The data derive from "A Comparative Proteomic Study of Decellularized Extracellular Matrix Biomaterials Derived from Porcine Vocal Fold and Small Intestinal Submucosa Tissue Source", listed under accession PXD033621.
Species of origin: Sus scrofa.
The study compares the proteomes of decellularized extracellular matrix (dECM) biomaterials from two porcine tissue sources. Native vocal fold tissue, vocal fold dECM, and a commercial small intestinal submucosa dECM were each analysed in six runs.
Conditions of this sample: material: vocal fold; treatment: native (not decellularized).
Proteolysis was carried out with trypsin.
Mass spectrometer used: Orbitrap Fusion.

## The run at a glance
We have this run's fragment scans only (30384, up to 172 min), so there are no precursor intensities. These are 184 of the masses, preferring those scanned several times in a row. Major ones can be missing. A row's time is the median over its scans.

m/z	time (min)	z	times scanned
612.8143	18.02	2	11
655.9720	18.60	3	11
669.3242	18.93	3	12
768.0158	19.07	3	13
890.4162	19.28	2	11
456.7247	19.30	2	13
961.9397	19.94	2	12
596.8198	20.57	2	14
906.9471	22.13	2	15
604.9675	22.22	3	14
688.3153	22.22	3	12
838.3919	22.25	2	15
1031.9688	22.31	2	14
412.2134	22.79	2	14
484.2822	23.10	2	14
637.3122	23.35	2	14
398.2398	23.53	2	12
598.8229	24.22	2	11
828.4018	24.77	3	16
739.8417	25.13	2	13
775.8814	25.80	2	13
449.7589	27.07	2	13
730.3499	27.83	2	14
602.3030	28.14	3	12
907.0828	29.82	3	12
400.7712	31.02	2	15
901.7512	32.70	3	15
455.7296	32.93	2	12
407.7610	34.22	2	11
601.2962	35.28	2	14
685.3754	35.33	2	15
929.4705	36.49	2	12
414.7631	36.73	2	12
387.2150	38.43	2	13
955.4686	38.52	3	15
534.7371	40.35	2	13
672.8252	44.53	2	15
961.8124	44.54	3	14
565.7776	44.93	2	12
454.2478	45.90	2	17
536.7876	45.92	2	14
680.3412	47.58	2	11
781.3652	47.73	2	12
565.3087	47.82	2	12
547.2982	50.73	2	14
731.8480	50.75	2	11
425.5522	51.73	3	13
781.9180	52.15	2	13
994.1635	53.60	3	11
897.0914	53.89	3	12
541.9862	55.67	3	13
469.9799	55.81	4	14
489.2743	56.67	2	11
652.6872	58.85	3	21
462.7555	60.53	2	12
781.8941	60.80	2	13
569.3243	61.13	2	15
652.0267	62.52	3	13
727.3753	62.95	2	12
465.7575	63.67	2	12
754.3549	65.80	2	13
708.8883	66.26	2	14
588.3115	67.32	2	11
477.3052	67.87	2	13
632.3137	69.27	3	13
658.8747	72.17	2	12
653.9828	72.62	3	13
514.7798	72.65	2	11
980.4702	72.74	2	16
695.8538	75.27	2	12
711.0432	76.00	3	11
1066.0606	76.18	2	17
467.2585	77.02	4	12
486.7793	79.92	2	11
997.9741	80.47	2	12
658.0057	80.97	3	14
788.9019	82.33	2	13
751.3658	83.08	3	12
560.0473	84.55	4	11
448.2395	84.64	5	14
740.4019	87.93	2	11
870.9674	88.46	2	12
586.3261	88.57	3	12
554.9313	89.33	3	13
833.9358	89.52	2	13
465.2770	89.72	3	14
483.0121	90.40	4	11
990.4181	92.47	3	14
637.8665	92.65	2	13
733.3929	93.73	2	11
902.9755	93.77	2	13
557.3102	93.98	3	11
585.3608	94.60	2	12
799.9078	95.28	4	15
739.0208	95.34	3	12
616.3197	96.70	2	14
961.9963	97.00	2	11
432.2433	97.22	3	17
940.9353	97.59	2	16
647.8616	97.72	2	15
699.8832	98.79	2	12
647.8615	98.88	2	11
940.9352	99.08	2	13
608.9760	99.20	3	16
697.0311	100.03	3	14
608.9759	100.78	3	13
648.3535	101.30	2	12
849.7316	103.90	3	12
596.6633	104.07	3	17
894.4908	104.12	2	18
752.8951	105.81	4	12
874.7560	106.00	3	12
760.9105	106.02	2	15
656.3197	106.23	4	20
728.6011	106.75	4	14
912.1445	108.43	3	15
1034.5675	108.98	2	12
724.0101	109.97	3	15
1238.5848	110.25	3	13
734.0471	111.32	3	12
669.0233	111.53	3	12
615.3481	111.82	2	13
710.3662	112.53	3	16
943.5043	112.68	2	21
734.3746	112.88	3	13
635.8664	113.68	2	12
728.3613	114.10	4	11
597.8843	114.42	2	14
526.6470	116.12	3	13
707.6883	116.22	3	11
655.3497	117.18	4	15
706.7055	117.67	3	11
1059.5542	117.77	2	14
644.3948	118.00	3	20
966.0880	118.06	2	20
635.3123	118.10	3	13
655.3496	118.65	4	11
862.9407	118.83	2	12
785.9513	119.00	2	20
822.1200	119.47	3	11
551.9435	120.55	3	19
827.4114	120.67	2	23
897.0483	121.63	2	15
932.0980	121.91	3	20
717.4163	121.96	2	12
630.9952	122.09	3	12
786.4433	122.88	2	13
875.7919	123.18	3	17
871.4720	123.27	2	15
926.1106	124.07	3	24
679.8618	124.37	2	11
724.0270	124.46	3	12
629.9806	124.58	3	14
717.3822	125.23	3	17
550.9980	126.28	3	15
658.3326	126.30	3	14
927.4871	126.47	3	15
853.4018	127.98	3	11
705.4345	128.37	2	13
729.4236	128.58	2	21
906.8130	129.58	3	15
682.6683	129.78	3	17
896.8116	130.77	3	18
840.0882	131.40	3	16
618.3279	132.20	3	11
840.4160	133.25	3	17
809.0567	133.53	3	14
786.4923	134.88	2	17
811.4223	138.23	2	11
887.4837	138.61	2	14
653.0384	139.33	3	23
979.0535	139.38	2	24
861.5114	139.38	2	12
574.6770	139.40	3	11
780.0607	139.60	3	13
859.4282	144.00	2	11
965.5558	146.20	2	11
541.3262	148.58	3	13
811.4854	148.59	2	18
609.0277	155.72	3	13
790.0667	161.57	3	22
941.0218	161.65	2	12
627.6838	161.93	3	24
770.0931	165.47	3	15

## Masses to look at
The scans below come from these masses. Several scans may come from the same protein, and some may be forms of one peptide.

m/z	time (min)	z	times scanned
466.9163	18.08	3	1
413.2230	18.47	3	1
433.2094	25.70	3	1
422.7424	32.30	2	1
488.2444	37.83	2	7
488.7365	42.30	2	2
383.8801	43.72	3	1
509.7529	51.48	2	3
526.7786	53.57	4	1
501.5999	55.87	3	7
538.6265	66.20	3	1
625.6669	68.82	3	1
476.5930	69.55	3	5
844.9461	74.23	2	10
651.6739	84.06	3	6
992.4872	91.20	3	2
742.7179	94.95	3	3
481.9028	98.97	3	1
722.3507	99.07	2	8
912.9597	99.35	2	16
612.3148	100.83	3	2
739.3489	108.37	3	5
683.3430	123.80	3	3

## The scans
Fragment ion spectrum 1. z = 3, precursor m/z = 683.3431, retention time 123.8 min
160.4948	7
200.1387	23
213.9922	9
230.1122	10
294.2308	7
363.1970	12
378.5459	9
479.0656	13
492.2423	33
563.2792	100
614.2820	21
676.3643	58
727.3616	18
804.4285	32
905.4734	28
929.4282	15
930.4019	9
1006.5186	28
Identified fragments: 363.20 (y3 +TSR), 492.24 (y4 +E), 563.28 (y5 +A), 676.36 (y6 +I), 804.43 (y7 +Q), 905.47 (y8 +T), 1006.52 (y9 +T), 614.28 (b5), 727.36 (b6 +I), 929.43 (b8 +SD), 200.14 (a2), 230.11 (int TQ)
Leading candidate: NLQEEISDLTTQIAETSR [99%]

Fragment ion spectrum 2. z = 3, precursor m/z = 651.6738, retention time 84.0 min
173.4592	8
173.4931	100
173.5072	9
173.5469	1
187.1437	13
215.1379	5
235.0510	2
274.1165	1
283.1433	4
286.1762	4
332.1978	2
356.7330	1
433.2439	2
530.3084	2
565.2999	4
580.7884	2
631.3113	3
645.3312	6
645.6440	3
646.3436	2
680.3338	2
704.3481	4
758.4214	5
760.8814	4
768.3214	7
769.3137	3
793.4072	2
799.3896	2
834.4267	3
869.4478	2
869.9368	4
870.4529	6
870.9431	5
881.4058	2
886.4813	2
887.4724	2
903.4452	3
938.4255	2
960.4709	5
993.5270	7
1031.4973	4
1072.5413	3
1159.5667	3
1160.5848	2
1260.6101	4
Identified fragments: 646.34 (y7), 903.45 (y10 +ADA), 960.47 (y11 +G), 1031.50 (y12 +A), 1159.57 (y14 +GA), 1260.61 (y15 +T), 704.35 (y16²⁺ +F), 760.88 (y17²⁺ +L), 834.43 (y18²⁺ +F), 869.94 (y19²⁺ +A), 215.14 (b2 +TL), 286.18 (b3 +A), 433.24 (b4 +F), 993.53 (b10), 187.14 (a2), 332.20 (int LAF)
Leading candidate: TLAFLFTGAAGADAEAGGGKK [99%]

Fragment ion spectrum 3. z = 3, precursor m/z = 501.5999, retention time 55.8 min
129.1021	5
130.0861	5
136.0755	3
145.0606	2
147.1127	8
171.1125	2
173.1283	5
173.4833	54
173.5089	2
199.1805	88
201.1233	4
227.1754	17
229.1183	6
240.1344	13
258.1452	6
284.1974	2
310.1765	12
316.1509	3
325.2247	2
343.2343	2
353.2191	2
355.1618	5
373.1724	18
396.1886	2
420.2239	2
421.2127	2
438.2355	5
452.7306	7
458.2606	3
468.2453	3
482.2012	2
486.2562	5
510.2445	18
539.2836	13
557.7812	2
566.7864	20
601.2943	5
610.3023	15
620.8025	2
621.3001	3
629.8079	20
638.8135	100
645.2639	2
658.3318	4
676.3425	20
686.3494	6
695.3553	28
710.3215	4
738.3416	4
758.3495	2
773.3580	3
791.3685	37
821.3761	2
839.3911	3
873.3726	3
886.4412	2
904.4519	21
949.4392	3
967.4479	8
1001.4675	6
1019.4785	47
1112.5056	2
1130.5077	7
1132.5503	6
Identified fragments: 147.11 (y1 +K), 310.18 (y2 +Y), 438.24 (y3 +Q), 539.28 (y4 +T), 676.34 (y5 +H), 791.37 (y6 +D), 396.19 (y6²⁺), 904.45 (y7 +I), 452.73 (y7²⁺), 1019.48 (y8 +D), 510.24 (y8²⁺), 566.79 (y9²⁺ +I), 610.30 (y10²⁺ +S), 638.81 (y11²⁺ +G), 695.36 (y12²⁺ +L), 227.18 (b2 +LL), 284.20 (b3 +G), 129.10 (y1-H2O), 130.09 (y1-NH3), 420.22 (y3-H2O), 421.21 (y3-NH3), 658.33 (y5-H2O), 773.36 (y6-H2O), 886.44 (y7-H2O), 1001.47 (y8-H2O), 557.78 (y9-H2O²⁺), 601.29 (y10-H2O²⁺), 629.81 (y11-H2O²⁺), 686.35 (y12-H2O²⁺), 353.22 (b4-H2O), 199.18 (a2), 145.06 (int GS), 171.11 (int LG), 173.13 (int SI-CO), 201.12 (int SI), 229.12 (int ID), 240.13 (int LGS-H2O), 258.15 (int LGS), 316.15 (int SID), 373.17 (int GSID), 482.20 (int DHTQ), 136.08 (imm(Y))
Leading candidate: LLGSIDIDHTQYK [99%]

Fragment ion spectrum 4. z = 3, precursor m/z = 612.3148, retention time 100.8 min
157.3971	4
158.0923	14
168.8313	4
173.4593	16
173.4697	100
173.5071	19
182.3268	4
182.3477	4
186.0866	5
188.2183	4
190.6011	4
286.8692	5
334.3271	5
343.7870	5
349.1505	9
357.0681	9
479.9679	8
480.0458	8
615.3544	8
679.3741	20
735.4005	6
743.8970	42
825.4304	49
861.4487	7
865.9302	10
Identified fragments: 679.37 (y11²⁺), 743.90 (y12²⁺ +E), 825.43 (y13²⁺ +Y), 186.09 (b2 +NA), 349.15 (b3 +Y), 158.09 (a2)
Leading candidate: NAYEEVVDQLETLRR [60%]

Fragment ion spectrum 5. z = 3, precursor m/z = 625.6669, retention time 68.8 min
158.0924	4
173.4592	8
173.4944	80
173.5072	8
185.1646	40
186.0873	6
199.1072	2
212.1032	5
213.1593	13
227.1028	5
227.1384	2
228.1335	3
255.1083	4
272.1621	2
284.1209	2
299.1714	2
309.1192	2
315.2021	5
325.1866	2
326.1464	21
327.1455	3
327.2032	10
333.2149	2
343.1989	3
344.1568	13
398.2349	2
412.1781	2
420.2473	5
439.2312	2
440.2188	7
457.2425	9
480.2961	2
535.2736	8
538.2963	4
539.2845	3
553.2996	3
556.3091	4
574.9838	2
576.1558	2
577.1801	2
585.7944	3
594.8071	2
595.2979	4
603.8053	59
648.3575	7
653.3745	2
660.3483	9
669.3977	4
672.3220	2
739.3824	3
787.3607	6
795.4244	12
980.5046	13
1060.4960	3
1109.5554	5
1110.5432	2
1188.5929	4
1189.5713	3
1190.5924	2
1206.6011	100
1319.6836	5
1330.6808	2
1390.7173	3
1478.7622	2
Identified fragments: 333.21 (y2 +K(+58.01)K), 420.25 (y3 +S), 535.27 (y4 +D), 648.36 (y5 +I), 795.42 (y6 +F), 980.50 (y8 +GQ), 1109.56 (y9 +E), 1206.60 (y10 +P), 603.81 (y10²⁺), 1319.68 (y11 +I), 660.35 (y11²⁺), 1390.72 (y12 +A), 739.38 (y13²⁺ +S), 213.16 (b2 +VL), 327.20 (b3 +N), 398.23 (b4 +A), 556.31 (b6 +SA), 669.40 (b7 +I), 315.20 (y2-H2O), 1188.59 (y10-H2O), 1189.57 (y10-NH3), 594.81 (y10-H2O²⁺), 595.30 (y10-NH3²⁺), 538.30 (b6-H2O), 539.28 (b6-NH3), 185.16 (a2), 158.09 (int NA-CO), 186.09 (int NA), 199.11 (int PE-CO), 227.10 (int PE), 228.13 (int LN), 272.16 (int SAI), 299.17 (int LNA), 343.20 (int ASAI), 344.16 (int NASA)
Leading candidate: VLNASAIPEGQFIDSK(+58.01)K [65%]; else VLNASAIPEGQFIDSKK(+58.01) [10%]
Too few site-determining ions to place the modification firmly.

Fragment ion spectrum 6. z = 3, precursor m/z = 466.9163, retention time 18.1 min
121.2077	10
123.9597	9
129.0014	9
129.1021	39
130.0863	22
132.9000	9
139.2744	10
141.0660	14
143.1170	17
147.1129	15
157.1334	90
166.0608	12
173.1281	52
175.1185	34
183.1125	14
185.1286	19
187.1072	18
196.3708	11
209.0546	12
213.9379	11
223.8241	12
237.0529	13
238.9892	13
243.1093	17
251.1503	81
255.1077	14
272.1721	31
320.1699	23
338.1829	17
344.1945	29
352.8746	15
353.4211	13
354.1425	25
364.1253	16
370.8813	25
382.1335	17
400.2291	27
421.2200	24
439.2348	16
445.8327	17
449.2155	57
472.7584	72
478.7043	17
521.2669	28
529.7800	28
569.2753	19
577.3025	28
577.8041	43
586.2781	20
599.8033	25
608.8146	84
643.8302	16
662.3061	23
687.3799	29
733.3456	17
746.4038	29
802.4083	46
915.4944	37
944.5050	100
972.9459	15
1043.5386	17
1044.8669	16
Identified fragments: 175.12 (y1 +R), 272.17 (y2 +P), 400.23 (y3 +Q), 687.38 (y5 +TK(+58.01)), 344.19 (y5²⁺), 802.41 (y6 +D), 915.49 (y7 +L), 1043.54 (y8 +Q), 577.30 (y9-H2O²⁺), 577.80 (y9-NH3²⁺), 338.18 (b3-H2O)
Leading candidate: INQQLDTK(+58.01)QPR [75%]

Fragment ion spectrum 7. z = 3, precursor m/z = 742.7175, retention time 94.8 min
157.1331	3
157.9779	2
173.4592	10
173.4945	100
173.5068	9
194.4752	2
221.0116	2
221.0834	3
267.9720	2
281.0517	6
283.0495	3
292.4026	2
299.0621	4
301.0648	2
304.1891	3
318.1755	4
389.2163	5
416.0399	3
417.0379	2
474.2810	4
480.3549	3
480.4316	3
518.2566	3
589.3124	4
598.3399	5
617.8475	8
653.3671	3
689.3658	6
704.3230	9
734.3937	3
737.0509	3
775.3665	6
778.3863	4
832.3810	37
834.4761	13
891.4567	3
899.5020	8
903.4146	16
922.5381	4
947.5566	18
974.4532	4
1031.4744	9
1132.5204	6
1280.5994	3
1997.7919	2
Identified fragments: 318.18 (y4), 389.22 (y5 +A), 518.26 (y6 +E), 704.32 (y8 +DA), 775.37 (y9 +A), 832.38 (y10 +G), 903.41 (y11 +A), 974.45 (y12 +A), 1031.47 (y13 +G), 1132.52 (y14 +T), 834.48 (b8), 947.56 (b9 +L), 474.28 (b9²⁺), 598.34 (b11²⁺ +FT), 617.85 (b12-H2O²⁺), 653.37 (b13-H2O²⁺), 689.37 (b14-NH3²⁺), 737.05 (precursor-NH3³⁺)
Leading candidate: SSVKTLAFLFTGAAGADAEAGGGK [99%]

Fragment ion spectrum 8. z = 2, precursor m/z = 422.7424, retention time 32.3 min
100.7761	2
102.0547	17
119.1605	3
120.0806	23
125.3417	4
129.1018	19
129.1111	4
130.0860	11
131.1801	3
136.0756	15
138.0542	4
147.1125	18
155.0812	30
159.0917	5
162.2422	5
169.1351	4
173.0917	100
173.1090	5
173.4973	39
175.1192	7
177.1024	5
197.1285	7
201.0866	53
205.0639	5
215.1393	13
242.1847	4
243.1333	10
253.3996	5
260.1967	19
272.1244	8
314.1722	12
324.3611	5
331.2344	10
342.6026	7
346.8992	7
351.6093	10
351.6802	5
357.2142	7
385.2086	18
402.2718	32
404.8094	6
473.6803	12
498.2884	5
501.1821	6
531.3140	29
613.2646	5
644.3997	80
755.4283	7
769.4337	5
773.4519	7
Identified fragments: 147.11 (y1 +K), 260.20 (y2 +L), 331.23 (y3 +A), 402.27 (y4 +A), 531.31 (y5 +E), 644.40 (y6 +L), 201.09 (b2 +AE), 314.17 (b3 +L), 129.10 (y1-H2O), 130.09 (y1-NH3), 242.18 (y2-H2O), 755.43 (y7-H2O), 173.09 (a2), 215.14 (int EL-CO), 243.13 (int EL), 272.12 (int EAA), 385.21 (int LEAA), 102.05 (imm(E))
Leading candidate: AELEAALK [99%]

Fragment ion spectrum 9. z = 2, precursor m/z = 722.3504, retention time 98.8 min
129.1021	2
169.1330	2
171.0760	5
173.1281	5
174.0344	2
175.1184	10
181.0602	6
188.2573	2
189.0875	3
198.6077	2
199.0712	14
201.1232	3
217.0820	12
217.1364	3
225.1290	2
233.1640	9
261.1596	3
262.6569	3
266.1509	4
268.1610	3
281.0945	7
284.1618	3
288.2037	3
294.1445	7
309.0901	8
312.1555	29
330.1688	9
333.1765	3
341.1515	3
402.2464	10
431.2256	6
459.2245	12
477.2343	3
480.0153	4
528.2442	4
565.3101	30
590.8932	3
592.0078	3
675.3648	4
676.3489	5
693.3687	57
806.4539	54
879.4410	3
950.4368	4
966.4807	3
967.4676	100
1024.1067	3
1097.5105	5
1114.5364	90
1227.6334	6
Identified fragments: 175.12 (y1 +R), 288.20 (y2 +I), 402.25 (y3 +N), 565.31 (y4 +Y), 693.37 (y5 +Q), 806.45 (y6 +I), 967.47 (y7 +C(+58.01)), 1114.54 (y8 +F), 217.08 (b2 +ES), 330.17 (b3 +I), 477.23 (b4 +F), 676.35 (y5-NH3), 950.44 (y7-NH3), 1097.51 (y8-NH3), 199.07 (b2-H2O), 312.16 (b3-H2O), 459.22 (b4-H2O), 189.09 (a2), 173.13 (int SI-CO), 201.12 (int SI), 233.16 (int IF-CO), 261.16 (int IF), 281.09 (int FC(+58.01)-CO), 309.09 (int FC(+58.01))
Leading candidate: ESIFC(+58.01)IQYNIR [99%]

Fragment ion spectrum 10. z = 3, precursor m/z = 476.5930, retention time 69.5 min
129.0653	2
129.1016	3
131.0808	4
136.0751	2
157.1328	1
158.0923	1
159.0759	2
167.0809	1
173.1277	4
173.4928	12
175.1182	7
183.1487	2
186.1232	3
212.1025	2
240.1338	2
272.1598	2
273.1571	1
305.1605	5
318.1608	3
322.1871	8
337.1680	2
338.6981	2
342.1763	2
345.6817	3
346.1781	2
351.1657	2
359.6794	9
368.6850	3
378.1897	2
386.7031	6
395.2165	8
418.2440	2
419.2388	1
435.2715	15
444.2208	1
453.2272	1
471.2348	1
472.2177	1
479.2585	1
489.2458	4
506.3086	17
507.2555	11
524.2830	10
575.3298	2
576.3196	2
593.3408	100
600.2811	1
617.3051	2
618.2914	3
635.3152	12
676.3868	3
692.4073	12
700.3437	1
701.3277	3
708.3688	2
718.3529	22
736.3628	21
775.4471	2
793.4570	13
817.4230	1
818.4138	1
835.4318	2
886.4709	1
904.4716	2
Identified fragments: 175.12 (y1 +R), 322.19 (y2 +F), 435.27 (y3 +L), 506.31 (y4 +A), 593.34 (y5 +S), 692.41 (y6 +V), 793.46 (y7 +T), 186.12 (b2 +KG), 273.16 (b3 +S), 507.26 (b5 +SF), 635.32 (b6 +Q), 318.16 (b6²⁺), 736.36 (b7 +T), 368.69 (b7²⁺), 835.43 (b8 +V), 158.09 (y1-NH3), 305.16 (y2-NH3), 418.24 (y3-NH3), 575.33 (y5-H2O), 576.32 (y5-NH3), 775.45 (y7-H2O), 342.18 (b4-H2O), 489.25 (b5-H2O), 617.31 (b6-H2O), 618.29 (b6-NH3), 718.35 (b7-H2O), 359.68 (b7-H2O²⁺), 817.42 (b8-H2O), 479.26 (a5), 708.37 (a7), 131.08 (int SA-CO), 159.08 (int SA), 272.16 (int SAL)
Leading candidate: KGSSFQTVSALFR [99%]

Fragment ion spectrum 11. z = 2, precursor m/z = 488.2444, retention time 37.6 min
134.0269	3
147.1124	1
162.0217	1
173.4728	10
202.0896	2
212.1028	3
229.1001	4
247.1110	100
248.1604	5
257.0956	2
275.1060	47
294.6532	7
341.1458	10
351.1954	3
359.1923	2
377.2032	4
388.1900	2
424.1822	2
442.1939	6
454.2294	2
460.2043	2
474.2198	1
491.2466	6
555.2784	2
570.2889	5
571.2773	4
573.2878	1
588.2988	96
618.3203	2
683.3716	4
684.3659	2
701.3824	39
Identified fragments: 147.11 (y1 +K), 248.16 (y2 +T), 377.20 (y3 +E), 491.25 (y4 +N), 588.30 (y5 +P), 294.65 (y5²⁺), 701.38 (y6 +I), 351.20 (y6²⁺), 275.11 (b2 +C(+58.01)I), 388.19 (b3 +I), 359.19 (y3-H2O), 474.22 (y4-NH3), 570.29 (y5-H2O), 571.28 (y5-NH3), 683.37 (y6-H2O), 257.10 (b2-H2O), 134.03 (a1), 247.11 (a2), 212.10 (int PN), 341.15 (int PNE), 442.19 (int PNET), 454.23 (int IPNE)
Leading candidate: C(+58.01)IIPNETK [50%]; else C(+58.01)LIPNETK [50%]
I/L variants: identical fragment masses.

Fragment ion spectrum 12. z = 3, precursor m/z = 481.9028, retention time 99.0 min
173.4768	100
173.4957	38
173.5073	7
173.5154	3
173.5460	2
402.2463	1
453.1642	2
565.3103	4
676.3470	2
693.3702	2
Same neutral mass as scan 9, in a different charge state and at about the same time. Shared peaks include that scan's y3, y4 and y5.
Identified fragments: 402.25 (y3 +NIR), 565.31 (y4 +Y), 693.37 (y5 +Q), 676.35 (y5-NH3)
Leading candidate: ESIFC(+58.01)IQYNIR [90%]

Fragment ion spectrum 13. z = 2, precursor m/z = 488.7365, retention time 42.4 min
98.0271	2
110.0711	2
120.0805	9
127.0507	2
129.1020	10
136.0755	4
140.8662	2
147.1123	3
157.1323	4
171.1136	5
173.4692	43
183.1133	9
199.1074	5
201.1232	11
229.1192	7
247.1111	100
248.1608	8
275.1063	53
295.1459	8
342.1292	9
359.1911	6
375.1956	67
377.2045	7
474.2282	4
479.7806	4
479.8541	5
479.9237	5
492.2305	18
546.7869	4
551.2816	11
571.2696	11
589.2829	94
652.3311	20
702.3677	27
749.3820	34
Identified fragments: 147.11 (y1 +K), 248.16 (y2 +T), 377.20 (y3 +E), 492.23 (y4 +N(+0.98)), 589.28 (y5 +P), 295.15 (y5²⁺), 702.37 (y6 +I), 275.11 (b2 +C(+58.01)I), 129.10 (y1-H2O), 359.19 (y3-H2O), 571.27 (y5-H2O), 247.11 (a2), 342.13 (int PN(+0.98)E)
Leading candidate: C(+58.01)IIPN(+0.98)ETK [50%]; else C(+58.01)LIPN(+0.98)ETK [50%]
I/L variants: identical fragment masses.

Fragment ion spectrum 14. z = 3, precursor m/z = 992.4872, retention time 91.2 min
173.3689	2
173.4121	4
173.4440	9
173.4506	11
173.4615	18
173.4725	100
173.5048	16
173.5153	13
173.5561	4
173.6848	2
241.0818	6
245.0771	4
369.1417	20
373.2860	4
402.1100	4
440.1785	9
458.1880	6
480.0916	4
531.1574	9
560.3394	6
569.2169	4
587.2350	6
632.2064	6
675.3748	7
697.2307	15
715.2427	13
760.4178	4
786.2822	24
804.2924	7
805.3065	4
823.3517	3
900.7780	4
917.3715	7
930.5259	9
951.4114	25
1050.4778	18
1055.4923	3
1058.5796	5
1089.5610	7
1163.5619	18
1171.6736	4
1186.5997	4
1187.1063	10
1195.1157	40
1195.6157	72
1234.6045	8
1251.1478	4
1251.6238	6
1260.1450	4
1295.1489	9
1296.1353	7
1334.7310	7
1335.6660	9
Identified fragments: 373.29 (y3 +LLK), 760.42 (y7), 930.53 (y9 +GL), 1058.58 (y10 +Q), 1171.67 (y11 +L), 1334.73 (y12 +Y), 1195.12 (y23²⁺), 1295.15 (y25²⁺ +AE), 458.19 (b4), 587.24 (b5 +E), 1186.60 (y23-NH3²⁺), 1251.15 (y24-NH3²⁺), 241.08 (b2-H2O), 369.14 (b3-H2O), 440.18 (b4-H2O), 569.22 (b5-H2O), 1187.11 (y23-NH3²⁺ iso1), 1195.62 (y23²⁺ iso1)
Leading candidate: EEQAEPDGTEVADKAAYLQGLNSADLLK [90%]

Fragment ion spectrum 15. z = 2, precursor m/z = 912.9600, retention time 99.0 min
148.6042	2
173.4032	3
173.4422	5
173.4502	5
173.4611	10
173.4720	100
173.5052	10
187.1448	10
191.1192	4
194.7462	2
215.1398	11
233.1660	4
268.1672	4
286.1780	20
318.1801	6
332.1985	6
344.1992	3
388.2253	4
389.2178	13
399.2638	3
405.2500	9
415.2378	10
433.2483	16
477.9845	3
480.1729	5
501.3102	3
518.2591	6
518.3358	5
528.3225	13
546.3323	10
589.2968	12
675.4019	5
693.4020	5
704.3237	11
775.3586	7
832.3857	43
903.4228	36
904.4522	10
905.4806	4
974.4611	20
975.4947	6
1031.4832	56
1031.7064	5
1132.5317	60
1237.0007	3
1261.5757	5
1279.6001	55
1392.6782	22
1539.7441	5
Against scan 2, this peptide measures about 128.09 Da lighter. Shared peaks include scan 2's b2, b3 and b4. Moved by the same mass: that scan's y7 to 518.26 (y6 here), y10 to 775.36 (y9 here), y11 to 832.39 (y10 here), y12 to 903.42 (y11 here), y14 to 1031.48 (y13 here).
Identified fragments: 318.18 (y4), 389.22 (y5 +A), 518.26 (y6 +E), 589.30 (y7 +A), 704.32 (y8 +D), 775.36 (y9 +A), 832.39 (y10 +G), 903.42 (y11 +A), 974.46 (y12 +A), 1031.48 (y13 +G), 1132.53 (y14 +T), 1279.60 (y15 +F), 1392.68 (y16 +L), 1539.74 (y17 +F), 215.14 (b2 +TL), 286.18 (b3 +A), 433.25 (b4 +F), 546.33 (b5 +L), 693.40 (b6 +F), 1261.58 (y15-H2O), 268.17 (b3-H2O), 415.24 (b4-H2O), 528.32 (b5-H2O), 187.14 (a2), 405.25 (a4), 518.34 (a5), 904.45 (precursor-NH3²⁺), 332.20 (int LAF)
Leading candidate: TLAFLFTGAAGADAEAGGGK [99%]

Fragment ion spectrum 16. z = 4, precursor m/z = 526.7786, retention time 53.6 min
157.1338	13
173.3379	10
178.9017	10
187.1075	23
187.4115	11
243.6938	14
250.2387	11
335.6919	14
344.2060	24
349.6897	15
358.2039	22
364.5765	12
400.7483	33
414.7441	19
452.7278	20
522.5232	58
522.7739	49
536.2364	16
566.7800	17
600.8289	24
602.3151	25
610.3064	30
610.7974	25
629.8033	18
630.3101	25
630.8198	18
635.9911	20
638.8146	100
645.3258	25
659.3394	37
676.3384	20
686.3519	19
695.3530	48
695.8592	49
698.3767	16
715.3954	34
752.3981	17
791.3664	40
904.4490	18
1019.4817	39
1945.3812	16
Relative to scan 3, this peptide measures about 601.31 Da heavier. Shared peaks include that scan's y6, y7, y7²⁺, y8, y9²⁺, y10²⁺, y11²⁺ and y12²⁺.
Identified fragments: 676.34 (y5), 791.37 (y6 +D), 904.45 (y7 +I), 452.73 (y7²⁺), 1019.48 (y8 +D), 566.78 (y9²⁺ +I), 610.31 (y10²⁺ +S), 638.81 (y11²⁺ +G), 695.35 (y12²⁺ +L), 602.32 (b5), 715.40 (b6 +L), 358.20 (b6²⁺), 414.74 (b7²⁺ +L), 600.83 (b11²⁺), 629.80 (y11-H2O²⁺), 686.35 (y12-H2O²⁺), 698.38 (b6-NH3), 349.69 (b6-NH3²⁺), 522.52 (precursor-NH3⁴⁺), 522.77 (precursor-NH3⁴⁺ iso1), 630.31 (y11-H2O²⁺ iso1), 695.86 (y12²⁺ iso1)
Leading candidate: K(+58.01)ASEKLLGSIDIDHTQYK [70%]

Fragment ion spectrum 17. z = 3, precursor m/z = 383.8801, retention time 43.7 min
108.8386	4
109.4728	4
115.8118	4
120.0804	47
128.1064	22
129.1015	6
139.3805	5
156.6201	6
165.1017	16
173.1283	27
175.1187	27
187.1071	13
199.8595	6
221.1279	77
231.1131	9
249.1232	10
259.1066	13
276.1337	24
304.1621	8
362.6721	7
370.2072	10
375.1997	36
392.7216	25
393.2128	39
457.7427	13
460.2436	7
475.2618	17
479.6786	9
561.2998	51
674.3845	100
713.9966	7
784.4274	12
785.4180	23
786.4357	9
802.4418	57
Identified fragments: 175.12 (y1 +R), 304.16 (y2 +E), 375.20 (y3 +A), 561.30 (y4 +K(+58.01)), 674.38 (y5 +L), 802.44 (y6 +Q), 475.26 (y7²⁺ +F), 784.43 (y6-H2O), 785.42 (y6-NH3), 392.72 (y6-H2O²⁺), 393.21 (y6-NH3²⁺), 173.13 (a2), 221.13 (int TF-CO), 231.11 (int TF-H2O), 249.12 (int TF), 276.13 (int FQ), 120.08 (imm(F))
Leading candidate: VTFQLK(+58.01)AER [75%]

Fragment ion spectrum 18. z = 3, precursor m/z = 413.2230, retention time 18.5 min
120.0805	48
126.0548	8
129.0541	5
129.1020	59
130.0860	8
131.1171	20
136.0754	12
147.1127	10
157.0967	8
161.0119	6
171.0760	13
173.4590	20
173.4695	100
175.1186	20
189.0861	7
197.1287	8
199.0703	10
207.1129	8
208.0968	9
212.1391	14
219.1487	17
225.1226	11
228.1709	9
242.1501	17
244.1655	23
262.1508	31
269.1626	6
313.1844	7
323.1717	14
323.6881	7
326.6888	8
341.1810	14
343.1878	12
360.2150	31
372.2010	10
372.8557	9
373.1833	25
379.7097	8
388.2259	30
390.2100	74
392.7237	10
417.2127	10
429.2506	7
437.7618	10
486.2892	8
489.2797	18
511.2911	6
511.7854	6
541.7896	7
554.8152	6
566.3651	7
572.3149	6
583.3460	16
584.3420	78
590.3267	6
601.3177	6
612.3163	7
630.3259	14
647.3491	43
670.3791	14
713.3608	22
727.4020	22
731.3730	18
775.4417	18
Identified fragments: 175.12 (y1 +R), 262.15 (y2 +S), 390.21 (y3 +Q), 489.28 (y4 +V), 590.33 (y5 +T), 647.35 (y6 +G), 775.44 (y7 +K), 388.23 (y7²⁺), 437.76 (y8²⁺ +V), 511.29 (y9²⁺ +F), 554.82 (y10²⁺ +S), 372.20 (y3-H2O), 373.18 (y3-NH3), 572.31 (y5-H2O), 379.71 (y7-NH3²⁺), 429.25 (y8-NH3²⁺), 199.07 (b2-H2O), 630.33 (b6-H2O), 731.37 (b7-H2O), 189.09 (a2), 120.08 (imm(F))
Leading candidate: ESFVKGTVQSR [99%]

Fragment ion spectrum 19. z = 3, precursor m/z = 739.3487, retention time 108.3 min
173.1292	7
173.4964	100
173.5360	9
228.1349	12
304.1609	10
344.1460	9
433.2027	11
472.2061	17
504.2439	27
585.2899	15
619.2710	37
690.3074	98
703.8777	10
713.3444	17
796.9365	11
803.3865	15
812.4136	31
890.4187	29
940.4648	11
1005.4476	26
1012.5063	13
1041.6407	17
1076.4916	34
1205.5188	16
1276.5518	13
Identified fragments: 304.16 (y2 +ER), 433.20 (y3 +E), 504.24 (y4 +A), 619.27 (y5 +D), 690.31 (y6 +A), 803.39 (y7 +L), 890.42 (y8 +S), 1005.45 (y9 +D), 1076.49 (y10 +A), 1205.52 (y11 +E), 1276.55 (y12 +A), 344.15 (b3 +N(+0.98)DL), 472.21 (b4 +Q), 585.29 (b5 +L), 713.34 (b6 +Q), 812.41 (b7 +V), 940.46 (b8 +Q), 228.13 (int QV)
Leading candidate: N(+0.98)DLQLQVQAEADSLADAEER [95%]

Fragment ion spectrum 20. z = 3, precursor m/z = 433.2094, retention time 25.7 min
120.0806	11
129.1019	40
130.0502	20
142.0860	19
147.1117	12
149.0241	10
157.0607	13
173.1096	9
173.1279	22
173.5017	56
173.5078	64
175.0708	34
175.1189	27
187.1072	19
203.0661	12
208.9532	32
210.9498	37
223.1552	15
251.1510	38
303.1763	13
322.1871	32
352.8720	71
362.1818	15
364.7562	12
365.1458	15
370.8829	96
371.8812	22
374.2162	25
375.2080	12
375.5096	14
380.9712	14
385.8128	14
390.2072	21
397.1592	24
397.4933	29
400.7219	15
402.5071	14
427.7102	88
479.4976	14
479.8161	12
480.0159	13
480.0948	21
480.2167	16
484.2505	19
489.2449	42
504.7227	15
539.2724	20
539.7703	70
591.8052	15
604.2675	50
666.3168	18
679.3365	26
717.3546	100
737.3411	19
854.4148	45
Identified fragments: 175.12 (y1 +R), 303.18 (y2 +Q), 374.22 (y3 +A), 489.24 (y4 +D), 604.27 (y5 +D), 717.35 (y6 +L), 854.41 (y7 +H), 427.71 (y7²⁺), 484.25 (y8²⁺ +L), 591.81 (y10²⁺ +SQ), 203.07 (b2 +DS), 539.27 (y9-H2O²⁺), 539.77 (y9-NH3²⁺), 175.07 (a2)
Leading candidate: DSQLHLDDAQR [99%]

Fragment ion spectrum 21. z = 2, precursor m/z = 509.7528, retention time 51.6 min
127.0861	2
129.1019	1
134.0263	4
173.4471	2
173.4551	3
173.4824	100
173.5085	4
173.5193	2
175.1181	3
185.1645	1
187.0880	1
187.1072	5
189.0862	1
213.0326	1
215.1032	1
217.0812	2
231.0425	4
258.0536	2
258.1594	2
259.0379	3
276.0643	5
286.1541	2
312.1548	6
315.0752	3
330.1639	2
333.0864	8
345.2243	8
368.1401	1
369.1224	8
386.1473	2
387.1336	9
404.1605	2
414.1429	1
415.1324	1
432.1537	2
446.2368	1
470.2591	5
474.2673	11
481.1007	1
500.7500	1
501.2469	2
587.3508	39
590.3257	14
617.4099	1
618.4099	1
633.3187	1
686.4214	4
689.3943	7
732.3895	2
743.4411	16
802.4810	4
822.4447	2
Identified fragments: 175.12 (y1 +R), 345.22 (y3 +GI), 474.27 (y4 +E), 587.35 (y5 +L), 686.42 (y6 +V), 743.44 (y7 +G), 276.06 (b2 +C(+58.01)N), 333.09 (b3 +G), 432.15 (b4 +V), 258.05 (b2-H2O), 259.04 (b2-NH3), 315.08 (b3-H2O), 414.14 (b4-H2O), 415.13 (b4-NH3), 134.03 (a1), 404.16 (a4), 500.75 (precursor-H2O²⁺)
Leading candidate: C(+58.01)NGVLEGIR [99%]
Probably mixed in: DTLVSQLSR/2 at m/z 509.78, with 217.08 (b2), 330.16 (b3), 590.33 (y5), 689.39 (y6), 802.48 (y7)

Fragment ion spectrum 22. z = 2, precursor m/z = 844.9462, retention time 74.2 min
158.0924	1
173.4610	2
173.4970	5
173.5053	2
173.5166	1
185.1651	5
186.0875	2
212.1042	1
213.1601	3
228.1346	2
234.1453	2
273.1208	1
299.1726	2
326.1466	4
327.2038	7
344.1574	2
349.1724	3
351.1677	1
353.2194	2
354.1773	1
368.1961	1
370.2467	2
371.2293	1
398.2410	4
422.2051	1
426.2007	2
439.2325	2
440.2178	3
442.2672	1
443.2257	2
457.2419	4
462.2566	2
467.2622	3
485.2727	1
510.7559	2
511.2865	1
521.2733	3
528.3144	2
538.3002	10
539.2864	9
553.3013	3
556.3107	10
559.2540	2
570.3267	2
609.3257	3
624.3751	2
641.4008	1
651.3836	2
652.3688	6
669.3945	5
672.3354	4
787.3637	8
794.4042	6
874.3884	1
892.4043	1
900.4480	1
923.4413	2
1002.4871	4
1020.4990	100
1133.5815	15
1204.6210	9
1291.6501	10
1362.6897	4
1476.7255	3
Identified fragments: 234.15 (y2 +SK), 349.17 (y3 +D), 462.26 (y4 +I), 609.33 (y5 +F), 794.40 (y7 +GQ), 923.44 (y8 +E), 1020.50 (y9 +P), 510.76 (y9²⁺), 1133.58 (y10 +I), 1204.62 (y11 +A), 1291.65 (y12 +S), 1362.69 (y13 +A), 1476.73 (y14 +N), 213.16 (b2 +VL), 327.20 (b3 +N), 398.24 (b4 +A), 485.27 (b5 +S), 556.31 (b6 +A), 669.39 (b7 +I), 1002.49 (y9-H2O), 467.26 (b5-H2O), 538.30 (b6-H2O), 539.29 (b6-NH3), 651.38 (b7-H2O), 652.37 (b7-NH3), 185.17 (a2), 370.25 (a4), 528.31 (a6), 641.40 (a7), 158.09 (int NA-CO), 186.09 (int NA), 228.13 (int LN), 273.12 (int NAS), 299.17 (int LNA), 344.16 (int NASA), 559.25 (int PEGQF), 672.34 (int PEGQFI)
Leading candidate: VLNASAIPEGQFIDSK [99%]

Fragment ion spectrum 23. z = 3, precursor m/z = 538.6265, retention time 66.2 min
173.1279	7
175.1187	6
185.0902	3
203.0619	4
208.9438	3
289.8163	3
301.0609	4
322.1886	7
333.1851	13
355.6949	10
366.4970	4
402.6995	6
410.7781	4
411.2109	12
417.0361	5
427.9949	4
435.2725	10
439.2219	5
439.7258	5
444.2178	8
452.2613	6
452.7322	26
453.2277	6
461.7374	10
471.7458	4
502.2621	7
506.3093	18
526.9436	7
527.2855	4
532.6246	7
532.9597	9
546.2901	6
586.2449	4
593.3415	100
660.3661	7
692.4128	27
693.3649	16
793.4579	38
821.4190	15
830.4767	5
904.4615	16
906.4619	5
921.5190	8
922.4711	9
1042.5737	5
Identified fragments: 175.12 (y1 +R), 322.19 (y2 +F), 435.27 (y3 +L), 506.31 (y4 +A), 593.34 (y5 +S), 692.41 (y6 +V), 793.46 (y7 +T), 921.52 (y8 +Q), 546.29 (b5), 693.36 (b6 +F), 821.42 (b7 +Q), 411.21 (b7²⁺), 922.47 (b8 +T), 461.74 (b8²⁺), 452.26 (y8-H2O²⁺), 402.70 (b7-NH3²⁺), 904.46 (b8-H2O), 452.73 (b8-H2O²⁺), 453.23 (b8-NH3²⁺), 502.26 (b9-H2O²⁺), 532.62 (precursor-H2O³⁺), 532.96 (precursor-NH3³⁺)
Leading candidate: KK(+58.01)GSSFQTVSALFR [40%]; else K(+58.01)KGSSFQTVSALFR [35%]
Too few site-determining ions to place the modification firmly.

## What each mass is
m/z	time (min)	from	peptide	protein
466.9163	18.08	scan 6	INQQLDTK(+58.01)QPR (uncertain)	MYH1 (or a close relative), if the peptide is right
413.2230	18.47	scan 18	ESFVKGTVQSR	MYH1 (or a close relative)
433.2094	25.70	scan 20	DSQLHLDDAQR	a variant or close relative of MYH1
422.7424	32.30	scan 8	AELEAALK	a variant or close relative of MYH1
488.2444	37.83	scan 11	C(+58.01)IIPNETK (I or L uncertain)	MYH1 (or a close relative)
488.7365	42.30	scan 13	C(+58.01)IIPN(+0.98)ETK (I or L uncertain)	MYH1 (or a close relative)
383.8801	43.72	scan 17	VTFQLK(+58.01)AER (uncertain)	MYH1 (or a close relative), if the peptide is right
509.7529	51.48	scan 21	C(+58.01)NGVLEGIR	MYH1 (or a close relative)
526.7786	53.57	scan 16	K(+58.01)ASEKLLGSIDIDHTQYK (uncertain)	MYH1 (or a close relative), if the peptide is right
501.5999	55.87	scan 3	LLGSIDIDHTQYK	MYH1 (or a close relative)
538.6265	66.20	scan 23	KK(+58.01)GSSFQTVSALFR (only a guess)	MYH1 (or a close relative), if the peptide is right
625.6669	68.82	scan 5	VLNASAIPEGQFIDSK(+58.01)K (uncertain)	MYH1 (or a close relative), if the peptide is right
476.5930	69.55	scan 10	KGSSFQTVSALFR	MYH1 (or a close relative)
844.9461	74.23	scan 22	VLNASAIPEGQFIDSK	MYH1 (or a close relative)
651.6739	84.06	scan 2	TLAFLFTGAAGADAEAGGGKK	MYH1
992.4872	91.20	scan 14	EEQAEPDGTEVADKAAYLQGLNSADLLK	MYH1 (or a close relative)
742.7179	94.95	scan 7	SSVKTLAFLFTGAAGADAEAGGGK	MYH1
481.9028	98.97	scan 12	ESIFC(+58.01)IQYNIR	MYH1 (or a close relative)
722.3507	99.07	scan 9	ESIFC(+58.01)IQYNIR	MYH1 (or a close relative)
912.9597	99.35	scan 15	TLAFLFTGAAGADAEAGGGK	MYH1
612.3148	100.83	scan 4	NAYEEVVDQLETLRR (uncertain)	a variant or close relative of MYH1, if the peptide is right
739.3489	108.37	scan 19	N(+0.98)DLQLQVQAEADSLADAEER	MYH1
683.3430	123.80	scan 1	NLQEEISDLTTQIAETSR	a variant or close relative of MYH1

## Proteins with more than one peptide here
- Scans 1, 2, 3, 7, 8, 9, 10, 11, 12, 13, 14, 15, 18, 19, 20, 21 and 22: 15 peptides of Myosin-1 (MYH1, Q9TV61) or of its close relatives. Scans 4, 5, 6, 16, 17 and 23 may belong here too.